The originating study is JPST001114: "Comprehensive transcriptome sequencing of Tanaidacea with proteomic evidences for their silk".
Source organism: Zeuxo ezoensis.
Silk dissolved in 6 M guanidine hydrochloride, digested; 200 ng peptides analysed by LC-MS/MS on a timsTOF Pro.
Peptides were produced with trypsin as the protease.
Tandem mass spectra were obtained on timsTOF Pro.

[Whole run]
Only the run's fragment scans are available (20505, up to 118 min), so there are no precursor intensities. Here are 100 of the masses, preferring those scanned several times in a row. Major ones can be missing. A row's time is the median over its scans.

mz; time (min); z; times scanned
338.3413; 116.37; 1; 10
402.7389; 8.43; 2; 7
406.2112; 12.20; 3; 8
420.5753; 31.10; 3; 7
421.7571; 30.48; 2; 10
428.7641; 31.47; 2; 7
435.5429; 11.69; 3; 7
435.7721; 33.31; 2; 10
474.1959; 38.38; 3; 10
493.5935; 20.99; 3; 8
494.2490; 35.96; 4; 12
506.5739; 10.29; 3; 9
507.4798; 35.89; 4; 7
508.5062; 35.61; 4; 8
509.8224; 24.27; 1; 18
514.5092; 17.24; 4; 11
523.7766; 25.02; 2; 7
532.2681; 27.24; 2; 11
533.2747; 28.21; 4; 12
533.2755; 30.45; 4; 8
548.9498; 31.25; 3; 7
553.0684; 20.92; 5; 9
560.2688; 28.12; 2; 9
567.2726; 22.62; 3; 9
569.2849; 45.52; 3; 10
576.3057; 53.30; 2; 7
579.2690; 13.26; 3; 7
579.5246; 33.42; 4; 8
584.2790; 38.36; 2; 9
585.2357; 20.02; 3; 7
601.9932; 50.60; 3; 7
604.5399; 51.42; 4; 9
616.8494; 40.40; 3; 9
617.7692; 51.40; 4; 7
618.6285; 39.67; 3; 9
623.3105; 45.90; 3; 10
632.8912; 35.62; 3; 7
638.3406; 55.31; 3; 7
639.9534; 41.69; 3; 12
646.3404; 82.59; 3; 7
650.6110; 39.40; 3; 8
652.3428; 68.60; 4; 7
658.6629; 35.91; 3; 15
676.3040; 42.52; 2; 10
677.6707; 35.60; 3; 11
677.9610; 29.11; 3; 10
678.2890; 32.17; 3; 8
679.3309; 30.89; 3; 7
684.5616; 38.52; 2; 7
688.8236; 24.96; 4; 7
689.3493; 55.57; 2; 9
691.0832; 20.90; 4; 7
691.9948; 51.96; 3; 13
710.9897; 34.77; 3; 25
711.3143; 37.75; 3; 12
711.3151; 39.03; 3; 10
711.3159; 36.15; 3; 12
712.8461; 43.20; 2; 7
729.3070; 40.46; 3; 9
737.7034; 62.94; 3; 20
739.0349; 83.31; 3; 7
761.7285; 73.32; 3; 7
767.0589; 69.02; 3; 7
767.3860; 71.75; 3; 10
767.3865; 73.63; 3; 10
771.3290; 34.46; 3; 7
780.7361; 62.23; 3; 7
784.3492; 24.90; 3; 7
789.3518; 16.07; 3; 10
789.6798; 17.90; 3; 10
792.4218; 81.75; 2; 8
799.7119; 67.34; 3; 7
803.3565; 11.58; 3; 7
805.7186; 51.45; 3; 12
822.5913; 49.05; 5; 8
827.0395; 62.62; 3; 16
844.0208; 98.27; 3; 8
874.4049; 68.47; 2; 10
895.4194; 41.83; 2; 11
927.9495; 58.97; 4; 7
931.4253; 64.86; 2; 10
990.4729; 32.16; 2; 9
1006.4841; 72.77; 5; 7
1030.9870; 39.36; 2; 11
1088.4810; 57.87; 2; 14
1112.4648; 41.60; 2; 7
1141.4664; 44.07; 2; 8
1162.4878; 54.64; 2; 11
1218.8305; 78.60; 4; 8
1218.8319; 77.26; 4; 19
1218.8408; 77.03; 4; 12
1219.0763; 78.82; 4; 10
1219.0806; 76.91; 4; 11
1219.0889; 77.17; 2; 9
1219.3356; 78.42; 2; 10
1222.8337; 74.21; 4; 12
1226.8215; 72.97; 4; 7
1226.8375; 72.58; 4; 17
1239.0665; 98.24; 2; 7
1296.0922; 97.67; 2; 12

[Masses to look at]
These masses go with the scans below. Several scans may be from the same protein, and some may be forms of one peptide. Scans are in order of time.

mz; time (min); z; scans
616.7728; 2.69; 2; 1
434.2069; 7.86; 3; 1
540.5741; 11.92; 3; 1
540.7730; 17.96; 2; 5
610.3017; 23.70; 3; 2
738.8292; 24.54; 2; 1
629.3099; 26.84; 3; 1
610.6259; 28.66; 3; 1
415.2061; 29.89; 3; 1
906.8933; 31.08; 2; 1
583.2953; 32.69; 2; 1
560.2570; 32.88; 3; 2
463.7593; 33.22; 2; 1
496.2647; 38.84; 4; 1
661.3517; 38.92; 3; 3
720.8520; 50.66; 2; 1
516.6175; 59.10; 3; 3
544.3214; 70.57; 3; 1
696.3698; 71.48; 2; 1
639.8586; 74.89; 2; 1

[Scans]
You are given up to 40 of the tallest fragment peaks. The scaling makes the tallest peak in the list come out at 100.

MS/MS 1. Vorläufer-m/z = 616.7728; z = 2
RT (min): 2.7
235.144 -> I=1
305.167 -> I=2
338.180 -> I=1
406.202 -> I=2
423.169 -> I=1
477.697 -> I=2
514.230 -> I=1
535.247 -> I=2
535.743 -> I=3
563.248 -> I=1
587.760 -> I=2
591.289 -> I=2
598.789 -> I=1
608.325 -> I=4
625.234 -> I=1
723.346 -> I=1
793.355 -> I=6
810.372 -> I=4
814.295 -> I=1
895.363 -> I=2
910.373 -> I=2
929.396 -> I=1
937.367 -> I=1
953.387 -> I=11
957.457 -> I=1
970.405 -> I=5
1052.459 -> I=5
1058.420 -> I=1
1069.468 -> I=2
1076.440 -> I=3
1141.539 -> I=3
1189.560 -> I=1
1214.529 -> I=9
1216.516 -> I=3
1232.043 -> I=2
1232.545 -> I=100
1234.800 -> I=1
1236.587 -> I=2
Leading candidate: YVC(+57.02)SDNRYR [99%]
Annotated peaks: 953.39: y7-NH3, 793.36: y6-NH3, 970.41: y7, 1052.46: y8-NH3, 810.37: y6, 608.33: y4, 535.25: y8²⁺, 1069.47: y8, 895.36: b7, 591.29: y4-NH3, 625.23: b5, 723.35: y5, 338.18: y2, 1058.42: b8, 235.14: a2, 423.17: b3

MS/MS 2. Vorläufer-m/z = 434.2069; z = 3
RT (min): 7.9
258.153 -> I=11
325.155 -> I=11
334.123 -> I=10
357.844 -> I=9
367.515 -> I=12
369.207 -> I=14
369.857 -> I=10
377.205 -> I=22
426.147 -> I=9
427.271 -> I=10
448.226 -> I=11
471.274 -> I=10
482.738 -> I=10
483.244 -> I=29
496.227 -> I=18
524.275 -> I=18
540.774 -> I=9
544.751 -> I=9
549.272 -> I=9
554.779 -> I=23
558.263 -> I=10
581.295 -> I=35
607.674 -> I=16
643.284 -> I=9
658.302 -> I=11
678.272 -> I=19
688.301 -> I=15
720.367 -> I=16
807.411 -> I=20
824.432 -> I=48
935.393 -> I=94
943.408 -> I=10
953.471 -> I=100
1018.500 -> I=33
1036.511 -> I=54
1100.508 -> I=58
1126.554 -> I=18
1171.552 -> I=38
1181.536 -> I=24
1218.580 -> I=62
Leading candidate: EAM(+15.99)ESRGFTTR [90%]
Annotated peaks: 953.47: y8, 1100.51: y9, 1036.51: y9-CH4SO, 824.43: y7, 1171.55: y10, 581.30: y5, 377.21: y3, 807.41: y7-NH3, 524.28: y4, 720.37: y6-NH3, 369.21: y6²⁺, 448.23: SRGF internal, 258.15: y2-H2O

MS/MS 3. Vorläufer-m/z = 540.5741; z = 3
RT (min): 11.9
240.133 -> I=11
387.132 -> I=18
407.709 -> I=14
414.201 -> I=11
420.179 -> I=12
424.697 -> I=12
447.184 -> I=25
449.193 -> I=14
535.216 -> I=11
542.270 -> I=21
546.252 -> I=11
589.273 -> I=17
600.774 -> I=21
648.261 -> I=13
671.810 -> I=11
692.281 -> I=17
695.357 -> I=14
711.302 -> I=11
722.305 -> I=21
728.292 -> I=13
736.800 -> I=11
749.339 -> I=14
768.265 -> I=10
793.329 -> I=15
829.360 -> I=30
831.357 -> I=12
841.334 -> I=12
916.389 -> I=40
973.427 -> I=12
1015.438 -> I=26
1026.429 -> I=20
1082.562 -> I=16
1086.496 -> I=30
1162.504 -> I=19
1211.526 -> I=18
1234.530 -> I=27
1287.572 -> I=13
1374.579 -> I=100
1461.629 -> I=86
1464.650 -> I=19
Leading candidate: SASSSNAVSHSSAFSHG [99%]
Annotated peaks: 1461.63: y15, 916.39: y9, 829.36: y8, 1086.50: y11, 1015.44: b11, 600.77: y12²⁺, 1287.57: y13

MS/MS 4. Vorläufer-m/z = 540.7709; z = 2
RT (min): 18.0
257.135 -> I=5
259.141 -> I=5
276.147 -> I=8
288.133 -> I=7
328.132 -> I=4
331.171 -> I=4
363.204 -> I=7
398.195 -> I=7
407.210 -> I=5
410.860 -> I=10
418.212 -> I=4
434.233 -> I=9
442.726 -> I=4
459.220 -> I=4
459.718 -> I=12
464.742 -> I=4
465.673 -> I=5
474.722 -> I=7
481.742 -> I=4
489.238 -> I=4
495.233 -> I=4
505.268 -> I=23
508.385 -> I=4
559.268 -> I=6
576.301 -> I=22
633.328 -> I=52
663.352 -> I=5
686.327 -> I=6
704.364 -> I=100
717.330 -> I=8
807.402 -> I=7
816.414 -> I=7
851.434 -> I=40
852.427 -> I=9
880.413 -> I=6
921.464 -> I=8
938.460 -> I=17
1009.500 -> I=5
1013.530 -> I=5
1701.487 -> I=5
Leading candidate: AASFAGAAASTR [99%]
Annotated peaks: 704.36: y8, 633.33: y7, 851.43: y9, 505.27: y5, 576.30: y6, 938.46: y10, 434.23: y4, 363.20: y3, 1009.50: y11, 259.14: y2-NH3

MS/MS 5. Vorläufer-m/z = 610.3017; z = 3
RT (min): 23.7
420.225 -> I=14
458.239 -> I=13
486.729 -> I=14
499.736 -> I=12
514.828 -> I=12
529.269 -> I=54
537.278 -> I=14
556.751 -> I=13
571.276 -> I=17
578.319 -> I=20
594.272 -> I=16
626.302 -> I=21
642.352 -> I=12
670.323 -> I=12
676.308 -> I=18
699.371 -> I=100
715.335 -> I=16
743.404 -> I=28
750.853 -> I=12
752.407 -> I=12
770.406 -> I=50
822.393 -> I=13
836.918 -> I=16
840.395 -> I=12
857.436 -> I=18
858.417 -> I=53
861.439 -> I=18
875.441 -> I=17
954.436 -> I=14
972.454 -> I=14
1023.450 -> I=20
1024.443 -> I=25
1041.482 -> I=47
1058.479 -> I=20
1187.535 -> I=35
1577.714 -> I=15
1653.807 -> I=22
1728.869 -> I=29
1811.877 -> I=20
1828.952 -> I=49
Leading candidate: TGGLAHSFSNSAGLASHSK [99%]
Annotated peaks: 699.37: y7, 529.27: y5, 858.42: b9, 770.41: y8, 1041.48: b11-H2O, 1187.54: b13, 1653.81: y17-NH3, 857.44: y9, 715.34: y14²⁺, 594.27: b13²⁺, 1577.71: b17-H2O, 486.73: b10²⁺, 954.44: b10-H2O, 420.23: y9-H2O²⁺, 972.45: b10, 537.28: b6, 458.24: y4, 556.75: b12-H2O²⁺, 642.35: y6, 750.85: y15²⁺, 752.41: y8-H2O, 840.40: b9-H2O

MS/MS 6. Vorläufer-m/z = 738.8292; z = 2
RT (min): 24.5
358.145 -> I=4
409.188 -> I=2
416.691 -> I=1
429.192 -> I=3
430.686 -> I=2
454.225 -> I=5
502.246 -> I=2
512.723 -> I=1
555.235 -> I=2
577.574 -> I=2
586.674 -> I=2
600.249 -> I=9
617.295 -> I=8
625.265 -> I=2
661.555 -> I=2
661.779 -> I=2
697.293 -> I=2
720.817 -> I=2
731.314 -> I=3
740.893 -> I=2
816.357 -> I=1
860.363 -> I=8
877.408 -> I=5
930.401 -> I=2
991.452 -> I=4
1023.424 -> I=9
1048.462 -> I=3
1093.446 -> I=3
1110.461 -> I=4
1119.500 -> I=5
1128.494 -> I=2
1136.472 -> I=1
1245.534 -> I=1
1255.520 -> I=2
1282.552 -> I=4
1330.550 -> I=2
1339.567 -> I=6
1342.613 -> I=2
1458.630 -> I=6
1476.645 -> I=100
Leading candidate: HGYAGNPYYSYGK [99%]
Annotated peaks: 1476.65: parent, 600.25: b6, 1023.42: b9, 860.36: b8, 617.30: y5, 1339.57: y12, 877.41: y7, 1119.50: y10, 454.23: y4, 358.15: b3, 1282.55: y11, 1110.46: b10, 991.45: y8, 429.19: b4, 1048.46: y9, 1093.45: b10-NH3, 697.29: b7, 1330.55: b12, 661.78: y12-NH3²⁺, 1255.52: b11-H2O, 430.69: b8²⁺

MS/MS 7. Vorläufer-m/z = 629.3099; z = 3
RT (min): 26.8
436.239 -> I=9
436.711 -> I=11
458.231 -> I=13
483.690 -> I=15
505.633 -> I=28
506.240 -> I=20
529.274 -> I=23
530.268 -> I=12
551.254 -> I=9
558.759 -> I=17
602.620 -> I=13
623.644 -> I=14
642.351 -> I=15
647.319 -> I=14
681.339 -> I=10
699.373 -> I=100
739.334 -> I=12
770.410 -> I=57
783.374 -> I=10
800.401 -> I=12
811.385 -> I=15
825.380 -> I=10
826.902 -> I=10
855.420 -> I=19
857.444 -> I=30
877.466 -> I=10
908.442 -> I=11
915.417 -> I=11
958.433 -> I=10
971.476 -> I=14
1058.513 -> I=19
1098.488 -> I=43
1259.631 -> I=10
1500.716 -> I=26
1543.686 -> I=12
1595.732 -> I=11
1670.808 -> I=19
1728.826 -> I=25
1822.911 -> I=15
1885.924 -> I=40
Relative to scan 5, the neutral mass is about 57.02 Da heavier. Recurring here: scan 5's y4, y5, y6, y7, y8 and y9.
Leading candidate: (+57.02)-TGGLAHSFSNSAGLASHSK [70%] / other [30%]
Annotated peaks: 699.37: y7, 770.41: y8, 1098.49: b11-H2O, 857.44: y9, 1500.72: y15, 529.27: y5, 506.24: b10-H2O²⁺, 1670.81: y17, 1058.51: y11, 855.42: y18-H2O²⁺, 558.76: b11²⁺, 642.35: y6, 623.64: parent-NH3³⁺, 971.48: y10, 458.23: y4, 915.42: b9, 826.90: b17²⁺, 681.34: b7

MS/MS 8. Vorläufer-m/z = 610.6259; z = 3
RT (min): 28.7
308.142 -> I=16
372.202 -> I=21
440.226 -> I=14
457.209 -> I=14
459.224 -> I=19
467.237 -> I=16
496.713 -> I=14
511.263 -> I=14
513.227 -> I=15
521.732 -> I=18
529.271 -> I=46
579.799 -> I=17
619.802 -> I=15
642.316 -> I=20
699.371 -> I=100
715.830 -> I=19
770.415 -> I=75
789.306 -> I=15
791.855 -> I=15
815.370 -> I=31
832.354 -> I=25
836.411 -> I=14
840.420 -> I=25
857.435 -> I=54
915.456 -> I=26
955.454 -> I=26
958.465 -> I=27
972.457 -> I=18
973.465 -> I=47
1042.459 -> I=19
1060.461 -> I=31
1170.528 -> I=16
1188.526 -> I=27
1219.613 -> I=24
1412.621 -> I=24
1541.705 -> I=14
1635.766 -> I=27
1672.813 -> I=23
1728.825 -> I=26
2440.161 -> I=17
Relative to scan 5, this peptide measures about 0.97 Da heavier. Recurring here: scan 5's y5, y7, y8 and y9. Shifted by that mass, divided by the ion's charge: that scan's b13 to 1188.53, y14²⁺ to 715.83.
Leading candidate: TGGLAHSFSN(+0.98)SAGLASHSK [98%]
Annotated peaks: 699.37: y7, 770.42: y8, 857.44: y9, 529.27: y5, 1060.46: b11, 1188.53: b13, 1728.83: y18, 955.45: y10-NH3, 840.42: y9-NH3, 1412.62: y14-H2O, 642.32: b14-H2O²⁺, 1042.46: b11-H2O, 715.83: y14²⁺, 521.73: b11-H2O²⁺, 972.46: y10, 1170.53: b13-H2O, 511.26: y5-H2O, 440.23: y4-H2O, 836.41: y17²⁺

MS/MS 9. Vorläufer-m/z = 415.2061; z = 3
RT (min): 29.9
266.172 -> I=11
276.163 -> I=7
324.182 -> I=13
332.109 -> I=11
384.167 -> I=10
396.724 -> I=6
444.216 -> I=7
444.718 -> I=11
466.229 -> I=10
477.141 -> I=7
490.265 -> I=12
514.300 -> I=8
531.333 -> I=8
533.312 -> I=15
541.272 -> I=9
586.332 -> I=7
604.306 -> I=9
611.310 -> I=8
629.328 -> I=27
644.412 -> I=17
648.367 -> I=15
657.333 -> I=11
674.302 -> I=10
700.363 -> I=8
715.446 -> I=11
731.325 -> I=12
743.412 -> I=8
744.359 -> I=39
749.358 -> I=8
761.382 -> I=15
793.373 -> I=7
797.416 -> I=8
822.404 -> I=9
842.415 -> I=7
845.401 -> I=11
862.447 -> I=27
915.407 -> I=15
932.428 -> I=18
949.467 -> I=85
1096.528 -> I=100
Leading candidate: FFSTDDVRTR [99%]
Annotated peaks: 1096.53: y9, 949.47: y8, 744.36: y6-NH3, 862.45: y7, 629.33: y5-NH3, 932.43: y8-NH3, 761.38: y6, 332.11: TDD internal, 845.40: y7-NH3, 266.17: y4²⁺, 466.23: y8-H2O²⁺, 514.30: y4-NH3, 531.33: y4, 276.16: y2

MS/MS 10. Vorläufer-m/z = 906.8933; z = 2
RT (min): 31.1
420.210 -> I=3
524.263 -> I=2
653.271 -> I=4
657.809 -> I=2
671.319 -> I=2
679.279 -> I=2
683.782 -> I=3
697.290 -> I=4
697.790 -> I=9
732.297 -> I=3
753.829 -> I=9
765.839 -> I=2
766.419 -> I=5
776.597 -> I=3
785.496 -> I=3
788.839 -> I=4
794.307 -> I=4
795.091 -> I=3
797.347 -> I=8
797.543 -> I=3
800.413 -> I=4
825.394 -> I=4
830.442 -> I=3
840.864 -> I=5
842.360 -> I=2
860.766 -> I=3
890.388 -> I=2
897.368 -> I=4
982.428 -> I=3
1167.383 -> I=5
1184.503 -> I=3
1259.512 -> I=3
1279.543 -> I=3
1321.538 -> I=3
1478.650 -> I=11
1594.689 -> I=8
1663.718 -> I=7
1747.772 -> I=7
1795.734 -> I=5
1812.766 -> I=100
Leading candidate: LLEGEEC(+57.02)RM(+15.99)SGDLSSN [85%] / other [15%]
Annotated peaks: 1812.77: parent, 753.83: b13²⁺, 797.35: b14²⁺, 1663.72: b15-NH3, 840.86: b15²⁺, 697.29: b12²⁺, 788.84: b14-NH3²⁺, 420.21: y4, 982.43: y9, 671.32: b6, 679.28: y7, 524.26: b5-H2O

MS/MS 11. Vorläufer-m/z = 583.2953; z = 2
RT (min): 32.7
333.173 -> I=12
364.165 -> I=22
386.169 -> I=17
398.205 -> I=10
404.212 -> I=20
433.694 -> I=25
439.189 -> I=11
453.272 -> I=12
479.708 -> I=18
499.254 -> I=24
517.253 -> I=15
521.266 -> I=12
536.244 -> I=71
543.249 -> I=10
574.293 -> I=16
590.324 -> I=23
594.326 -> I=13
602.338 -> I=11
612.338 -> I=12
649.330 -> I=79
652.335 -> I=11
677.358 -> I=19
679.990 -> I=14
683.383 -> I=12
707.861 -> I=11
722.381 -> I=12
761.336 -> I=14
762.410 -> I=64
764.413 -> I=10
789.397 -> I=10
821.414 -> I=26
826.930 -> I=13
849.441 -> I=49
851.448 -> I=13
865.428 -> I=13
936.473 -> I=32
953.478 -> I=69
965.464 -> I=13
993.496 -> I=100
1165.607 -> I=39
Leading candidate: ATGSSILPEHPG [99%]
Annotated peaks: 993.50: b10, 649.33: y6, 536.24: y5, 762.41: y7, 849.44: y8, 936.47: y9, 499.25: b6-H2O, 386.17: b5-H2O, 574.29: parent-H2O²⁺, 517.25: b6, 612.34: b7-H2O, 439.19: y4

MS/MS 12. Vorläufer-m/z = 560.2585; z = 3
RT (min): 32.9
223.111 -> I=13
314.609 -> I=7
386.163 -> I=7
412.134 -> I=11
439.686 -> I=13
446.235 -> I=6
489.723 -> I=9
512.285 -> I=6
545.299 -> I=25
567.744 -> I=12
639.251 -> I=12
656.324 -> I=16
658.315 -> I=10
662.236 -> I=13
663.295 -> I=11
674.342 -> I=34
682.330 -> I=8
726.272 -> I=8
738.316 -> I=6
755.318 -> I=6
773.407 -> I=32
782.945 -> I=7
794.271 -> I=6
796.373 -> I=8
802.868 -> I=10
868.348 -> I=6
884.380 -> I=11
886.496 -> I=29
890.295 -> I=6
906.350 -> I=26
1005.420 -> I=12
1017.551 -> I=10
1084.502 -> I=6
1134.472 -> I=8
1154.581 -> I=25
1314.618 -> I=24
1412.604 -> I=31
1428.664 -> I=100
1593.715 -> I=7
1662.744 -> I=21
Leading candidate: SYNC(+57.02)HMLVEVNQGK [99%]
Annotated peaks: 1428.66: y12, 674.34: y6, 773.41: y7, 886.50: y8, 906.35: b7, 1154.58: y10, 545.30: y5, 1314.62: y11, 656.32: y6-H2O, 223.11: a2, 662.24: b5, 567.74: b9²⁺, 1005.42: b8, 412.13: NC(+57.02)H internal, 1017.55: y9, 1134.47: b9, 796.37: y13²⁺, 446.24: y4, 738.32: b12²⁺

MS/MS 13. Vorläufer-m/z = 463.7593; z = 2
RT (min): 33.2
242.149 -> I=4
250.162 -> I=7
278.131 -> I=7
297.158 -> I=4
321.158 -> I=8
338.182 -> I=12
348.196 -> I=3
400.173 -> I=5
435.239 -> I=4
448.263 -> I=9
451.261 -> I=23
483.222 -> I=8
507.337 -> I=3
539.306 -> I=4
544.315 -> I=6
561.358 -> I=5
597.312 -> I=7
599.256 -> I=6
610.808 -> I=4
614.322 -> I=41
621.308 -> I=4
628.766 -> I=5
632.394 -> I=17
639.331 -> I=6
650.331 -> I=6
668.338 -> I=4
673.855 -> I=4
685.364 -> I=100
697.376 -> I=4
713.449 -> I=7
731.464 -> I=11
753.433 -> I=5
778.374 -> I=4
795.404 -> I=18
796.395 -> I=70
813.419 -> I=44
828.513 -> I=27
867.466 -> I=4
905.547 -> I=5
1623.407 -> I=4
Leading candidate: LQAYLYR [95%]
Annotated peaks: 685.36: y5, 796.40: y6-NH3, 813.42: y6, 614.32: y4, 451.26: y3, 338.18: y2, 321.16: y2-NH3, 597.31: y4-NH3, 668.34: y5-NH3, 242.15: b2

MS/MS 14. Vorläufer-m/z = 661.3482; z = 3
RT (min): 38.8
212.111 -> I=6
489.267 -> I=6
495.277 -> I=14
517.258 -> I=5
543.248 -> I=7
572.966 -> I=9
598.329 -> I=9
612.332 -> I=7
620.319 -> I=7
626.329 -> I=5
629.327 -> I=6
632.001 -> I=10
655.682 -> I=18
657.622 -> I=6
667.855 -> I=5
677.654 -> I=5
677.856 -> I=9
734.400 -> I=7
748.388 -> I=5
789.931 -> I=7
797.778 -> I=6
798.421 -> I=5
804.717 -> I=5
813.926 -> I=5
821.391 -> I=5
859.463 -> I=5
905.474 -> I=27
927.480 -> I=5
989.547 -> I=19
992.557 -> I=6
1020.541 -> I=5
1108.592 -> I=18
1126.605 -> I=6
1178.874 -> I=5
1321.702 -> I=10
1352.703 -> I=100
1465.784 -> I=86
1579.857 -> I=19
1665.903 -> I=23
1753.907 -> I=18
Relative to scan 11, this peptide measures about 816.45 Da heavier. Recurring here: that scan's b6. Shifted by that mass: scan 11's y5 to 1352.70 (y12 here), y6 to 1465.78 (y13 here), y8 to 1665.90 (y15 here).
Leading candidate: ATGSSILPEHPGFQSGRIK [90%]
Annotated peaks: 1352.70: y12, 1465.78: y13, 905.47: y17²⁺, 1665.90: y15, 989.55: y9, 1108.59: y10-H2O, 495.28: y9²⁺, 789.93: y14²⁺, 612.33: b7-H2O, 489.27: a6, 1126.61: y10, 517.26: b6

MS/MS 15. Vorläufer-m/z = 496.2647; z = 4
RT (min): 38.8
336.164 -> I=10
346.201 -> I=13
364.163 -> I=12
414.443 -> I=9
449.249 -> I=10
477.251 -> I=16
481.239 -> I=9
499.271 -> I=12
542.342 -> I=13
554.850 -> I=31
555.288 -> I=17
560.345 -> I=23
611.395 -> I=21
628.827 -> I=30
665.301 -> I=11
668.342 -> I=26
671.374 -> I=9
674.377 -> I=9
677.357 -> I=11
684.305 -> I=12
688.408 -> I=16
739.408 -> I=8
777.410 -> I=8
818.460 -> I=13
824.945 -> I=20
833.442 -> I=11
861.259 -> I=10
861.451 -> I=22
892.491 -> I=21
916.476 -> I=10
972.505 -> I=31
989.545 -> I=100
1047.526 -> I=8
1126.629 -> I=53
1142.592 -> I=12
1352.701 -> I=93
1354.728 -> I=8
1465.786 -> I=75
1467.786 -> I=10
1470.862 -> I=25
The same neutral mass as scan 14, in a different charge state and at about the same time. Recurring here: that scan's y9, y10, y12 and y13.
Leading candidate: ATGSSILPEHPGFQSGRIK [90%]
Annotated peaks: 989.55: y9, 1352.70: y12, 1465.79: y13, 1126.63: y10, 972.51: y9-NH3, 668.34: y12-NH3²⁺, 560.35: y5, 892.49: y8, 824.95: y15-NH3²⁺, 555.29: y10-NH3²⁺, 688.41: y6, 542.34: y5-H2O, 818.46: y7-NH3, 665.30: PEHPGF internal, 833.44: y15²⁺, 671.37: y6-NH3

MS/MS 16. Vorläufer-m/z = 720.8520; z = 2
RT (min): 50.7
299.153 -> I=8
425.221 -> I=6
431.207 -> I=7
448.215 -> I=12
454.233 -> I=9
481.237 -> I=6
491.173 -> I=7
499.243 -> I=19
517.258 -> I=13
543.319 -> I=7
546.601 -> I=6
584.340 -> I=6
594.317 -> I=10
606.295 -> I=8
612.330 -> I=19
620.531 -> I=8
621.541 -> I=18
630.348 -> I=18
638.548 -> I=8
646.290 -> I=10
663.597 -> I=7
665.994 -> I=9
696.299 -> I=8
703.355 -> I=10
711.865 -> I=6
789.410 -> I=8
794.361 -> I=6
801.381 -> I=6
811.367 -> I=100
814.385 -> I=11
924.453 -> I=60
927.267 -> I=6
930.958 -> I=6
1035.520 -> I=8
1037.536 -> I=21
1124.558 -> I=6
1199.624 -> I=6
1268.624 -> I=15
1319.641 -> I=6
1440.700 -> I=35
Against scan 11, the neutral mass is about 275.11 Da heavier. Shared peaks include that scan's b6. Shifted by that mass: that scan's y5 to 811.37 (y7 here), y6 to 924.45 (y8 here), y7 to 1037.54 (y9 here), y8 to 1124.56 (y10 here).
Leading candidate: ATGSSILPEHPGFQ [99%]
Annotated peaks: 811.37: y7, 924.45: y8, 1440.70: parent, 1037.54: y9, 499.24: b6-H2O, 612.33: b7-H2O, 630.35: b7, 1268.62: y12, 517.26: b6, 448.22: y4, 606.30: y11²⁺, 696.30: y6-H2O, 1124.56: y10

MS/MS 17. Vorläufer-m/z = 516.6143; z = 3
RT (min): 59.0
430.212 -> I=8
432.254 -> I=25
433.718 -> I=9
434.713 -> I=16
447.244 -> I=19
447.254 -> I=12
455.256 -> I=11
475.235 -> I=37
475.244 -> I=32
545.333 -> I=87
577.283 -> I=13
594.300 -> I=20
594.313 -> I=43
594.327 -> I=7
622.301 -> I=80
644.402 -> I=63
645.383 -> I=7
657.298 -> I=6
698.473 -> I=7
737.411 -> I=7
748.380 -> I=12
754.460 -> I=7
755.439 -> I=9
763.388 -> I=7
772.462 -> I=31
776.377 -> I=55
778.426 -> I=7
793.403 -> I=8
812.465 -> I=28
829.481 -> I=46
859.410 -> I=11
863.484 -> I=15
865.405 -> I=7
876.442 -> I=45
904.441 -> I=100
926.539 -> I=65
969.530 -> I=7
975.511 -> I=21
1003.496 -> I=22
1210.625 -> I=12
Leading candidate: RGNFFPGQVISIGR [99%]
Annotated peaks: 904.44: b8, 545.33: y5, 622.30: b5, 926.54: y9, 644.40: y6, 776.38: b7, 829.48: y8, 876.44: a8, 594.31: a5, 475.24: b4, 772.46: y7, 812.47: y8-NH3, 432.25: y4, 1003.50: b9, 975.51: a9, 447.24: a4, 748.38: a7, 455.26: y9-NH3²⁺, 755.44: y7-NH3, 754.46: y7-H2O

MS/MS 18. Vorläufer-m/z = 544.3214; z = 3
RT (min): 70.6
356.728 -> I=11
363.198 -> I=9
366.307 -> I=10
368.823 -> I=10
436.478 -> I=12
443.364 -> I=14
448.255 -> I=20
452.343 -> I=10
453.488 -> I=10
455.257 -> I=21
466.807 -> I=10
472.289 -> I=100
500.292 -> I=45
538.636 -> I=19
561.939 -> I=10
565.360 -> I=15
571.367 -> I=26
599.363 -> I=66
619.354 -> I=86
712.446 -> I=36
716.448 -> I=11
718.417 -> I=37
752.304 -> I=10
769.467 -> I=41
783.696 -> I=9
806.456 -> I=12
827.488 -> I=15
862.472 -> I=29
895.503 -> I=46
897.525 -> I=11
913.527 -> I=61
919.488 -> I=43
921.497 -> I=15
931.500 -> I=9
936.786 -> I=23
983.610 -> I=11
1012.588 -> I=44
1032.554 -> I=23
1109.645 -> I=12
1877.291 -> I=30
Leading candidate: VRPFVIGGSVFPISR [99%]
Annotated peaks: 472.29: y4, 619.35: y5, 599.36: b5, 913.53: b9, 895.50: b9-H2O, 500.29: b4, 1012.59: b10, 919.49: y9, 769.47: b7, 718.42: y6, 712.45: b6, 862.47: y8, 571.37: a5, 455.26: y4-NH3, 448.26: b9-H2O²⁺, 538.64: parent-NH3³⁺, 356.73: b6²⁺

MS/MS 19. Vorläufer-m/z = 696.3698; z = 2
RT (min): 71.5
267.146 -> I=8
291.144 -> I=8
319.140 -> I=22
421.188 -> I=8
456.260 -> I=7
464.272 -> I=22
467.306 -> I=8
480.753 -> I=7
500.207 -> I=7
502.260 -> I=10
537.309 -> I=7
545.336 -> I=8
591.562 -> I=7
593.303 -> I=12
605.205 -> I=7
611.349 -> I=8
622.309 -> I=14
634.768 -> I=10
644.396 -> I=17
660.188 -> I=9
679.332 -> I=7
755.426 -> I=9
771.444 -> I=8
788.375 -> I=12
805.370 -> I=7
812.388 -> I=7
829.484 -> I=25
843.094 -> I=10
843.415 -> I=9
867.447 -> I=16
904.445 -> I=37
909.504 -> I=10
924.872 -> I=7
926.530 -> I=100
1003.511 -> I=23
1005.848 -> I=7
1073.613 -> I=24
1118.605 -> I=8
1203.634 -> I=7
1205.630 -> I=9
Relative to scan 17, this peptide measures about 156.10 Da lighter. Recurring here: that scan's y5, y8 and y9. Moved by the same mass: scan 17's b4 to 319.14 (b3 here).
Leading candidate: GNFFPGQVISIGR [90%]
Annotated peaks: 926.53: y9, 829.48: y8, 1073.61: y10, 319.14: b3, 909.50: y9-NH3, 755.43: y7-NH3, 545.34: y5, 291.14: a3, 537.31: y10²⁺, 1203.63: y11-NH3

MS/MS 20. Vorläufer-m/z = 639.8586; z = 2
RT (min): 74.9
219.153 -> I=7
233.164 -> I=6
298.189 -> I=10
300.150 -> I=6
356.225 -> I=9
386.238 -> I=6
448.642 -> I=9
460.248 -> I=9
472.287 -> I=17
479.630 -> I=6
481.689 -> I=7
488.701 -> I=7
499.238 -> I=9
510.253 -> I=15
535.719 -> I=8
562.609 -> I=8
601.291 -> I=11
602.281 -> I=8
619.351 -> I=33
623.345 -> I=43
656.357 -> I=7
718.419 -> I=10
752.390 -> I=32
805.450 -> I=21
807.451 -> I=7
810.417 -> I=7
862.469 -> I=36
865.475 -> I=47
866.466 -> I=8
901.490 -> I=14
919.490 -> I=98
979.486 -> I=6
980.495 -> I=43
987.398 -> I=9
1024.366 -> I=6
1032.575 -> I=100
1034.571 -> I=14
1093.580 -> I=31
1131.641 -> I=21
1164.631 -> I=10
Relative to scan 18, this peptide measures about 352.24 Da lighter. Shared peaks include scan 18's y4, y5, y6, y8 and y9.
Leading candidate: FVIGGSVFPISR [99%]
Annotated peaks: 1032.58: y10, 919.49: y9, 862.47: y8, 619.35: y5, 1131.64: y11, 805.45: y7, 472.29: y4, 901.49: y9-H2O, 718.42: y6, 460.25: y9²⁺

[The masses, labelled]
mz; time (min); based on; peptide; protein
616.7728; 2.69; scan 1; YVC(+57.02)SDNRYR; Fibroin 2B (A0A8K1SRF9)
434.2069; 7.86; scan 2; EAM(+15.99)ESRGFTTR; Fibroin 2B (A0A8K1SRF9)
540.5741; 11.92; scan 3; SASSSNAVSHSSAFSHG; Fibroin 2B (A0A8K1SRF9)
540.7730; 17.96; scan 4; AASFAGAAASTR; Fibroin 2B (A0A8K1SRF9)
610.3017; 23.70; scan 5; TGGLAHSFSNSAGLASHSK; Fibroin 2B (A0A8K1SRF9)
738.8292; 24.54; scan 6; HGYAGNPYYSYGK; Fibroin 2B (A0A8K1SRF9)
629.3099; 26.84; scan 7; (+57.02)-TGGLAHSFSNSAGLASHSK (uncertain); Fibroin 2B (A0A8K1SRF9), if the peptide is right
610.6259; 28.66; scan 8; TGGLAHSFSN(+0.98)SAGLASHSK; Fibroin 2B (A0A8K1SRF9)
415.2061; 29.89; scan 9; FFSTDDVRTR; Fibroin 2B (A0A8K1SRF9)
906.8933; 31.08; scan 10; LLEGEEC(+57.02)RM(+15.99)SGDLSSN; KRT2 of Homo sapiens (or a close relative), a contaminant
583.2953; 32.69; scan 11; ATGSSILPEHPG; Fibroin 2B (A0A8K1SRF9)
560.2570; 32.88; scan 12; SYNC(+57.02)HMLVEVNQGK; Fibroin 2B (A0A8K1SRF9)
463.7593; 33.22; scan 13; LQAYLYR; Fibroin 2B (A0A8K1SRF9)
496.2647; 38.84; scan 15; ATGSSILPEHPGFQSGRIK; Fibroin 2B (A0A8K1SRF9)
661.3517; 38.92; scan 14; ATGSSILPEHPGFQSGRIK; Fibroin 2B (A0A8K1SRF9)
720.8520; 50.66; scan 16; ATGSSILPEHPGFQ; Fibroin 2B (A0A8K1SRF9)
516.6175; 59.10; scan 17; RGNFFPGQVISIGR; Fibroin 2B (A0A8K1SRF9)
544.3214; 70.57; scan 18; VRPFVIGGSVFPISR; Fibroin 2B (A0A8K1SRF9)
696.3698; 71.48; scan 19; GNFFPGQVISIGR; Fibroin 2B (A0A8K1SRF9)
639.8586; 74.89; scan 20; FVIGGSVFPISR; Fibroin 2B (A0A8K1SRF9)

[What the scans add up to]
- Scans 1, 2, 3, 4, 5, 6, 8, 9, 11, 12, 13, 14, 15, 16, 17, 18, 19 and 20: 16 peptides of Fibroin 2B (A0A8K1SRF9, Zeuxo ezoensis). These scans cover residues 32-45, 51-59, 94-106, 145-151, 278-288, 294-308, 323-336, 466-475, 1155-1171, 1196-1207, 1242-1260 and 1314-1332 of its 1339 residues. Scan 7 may belong here too.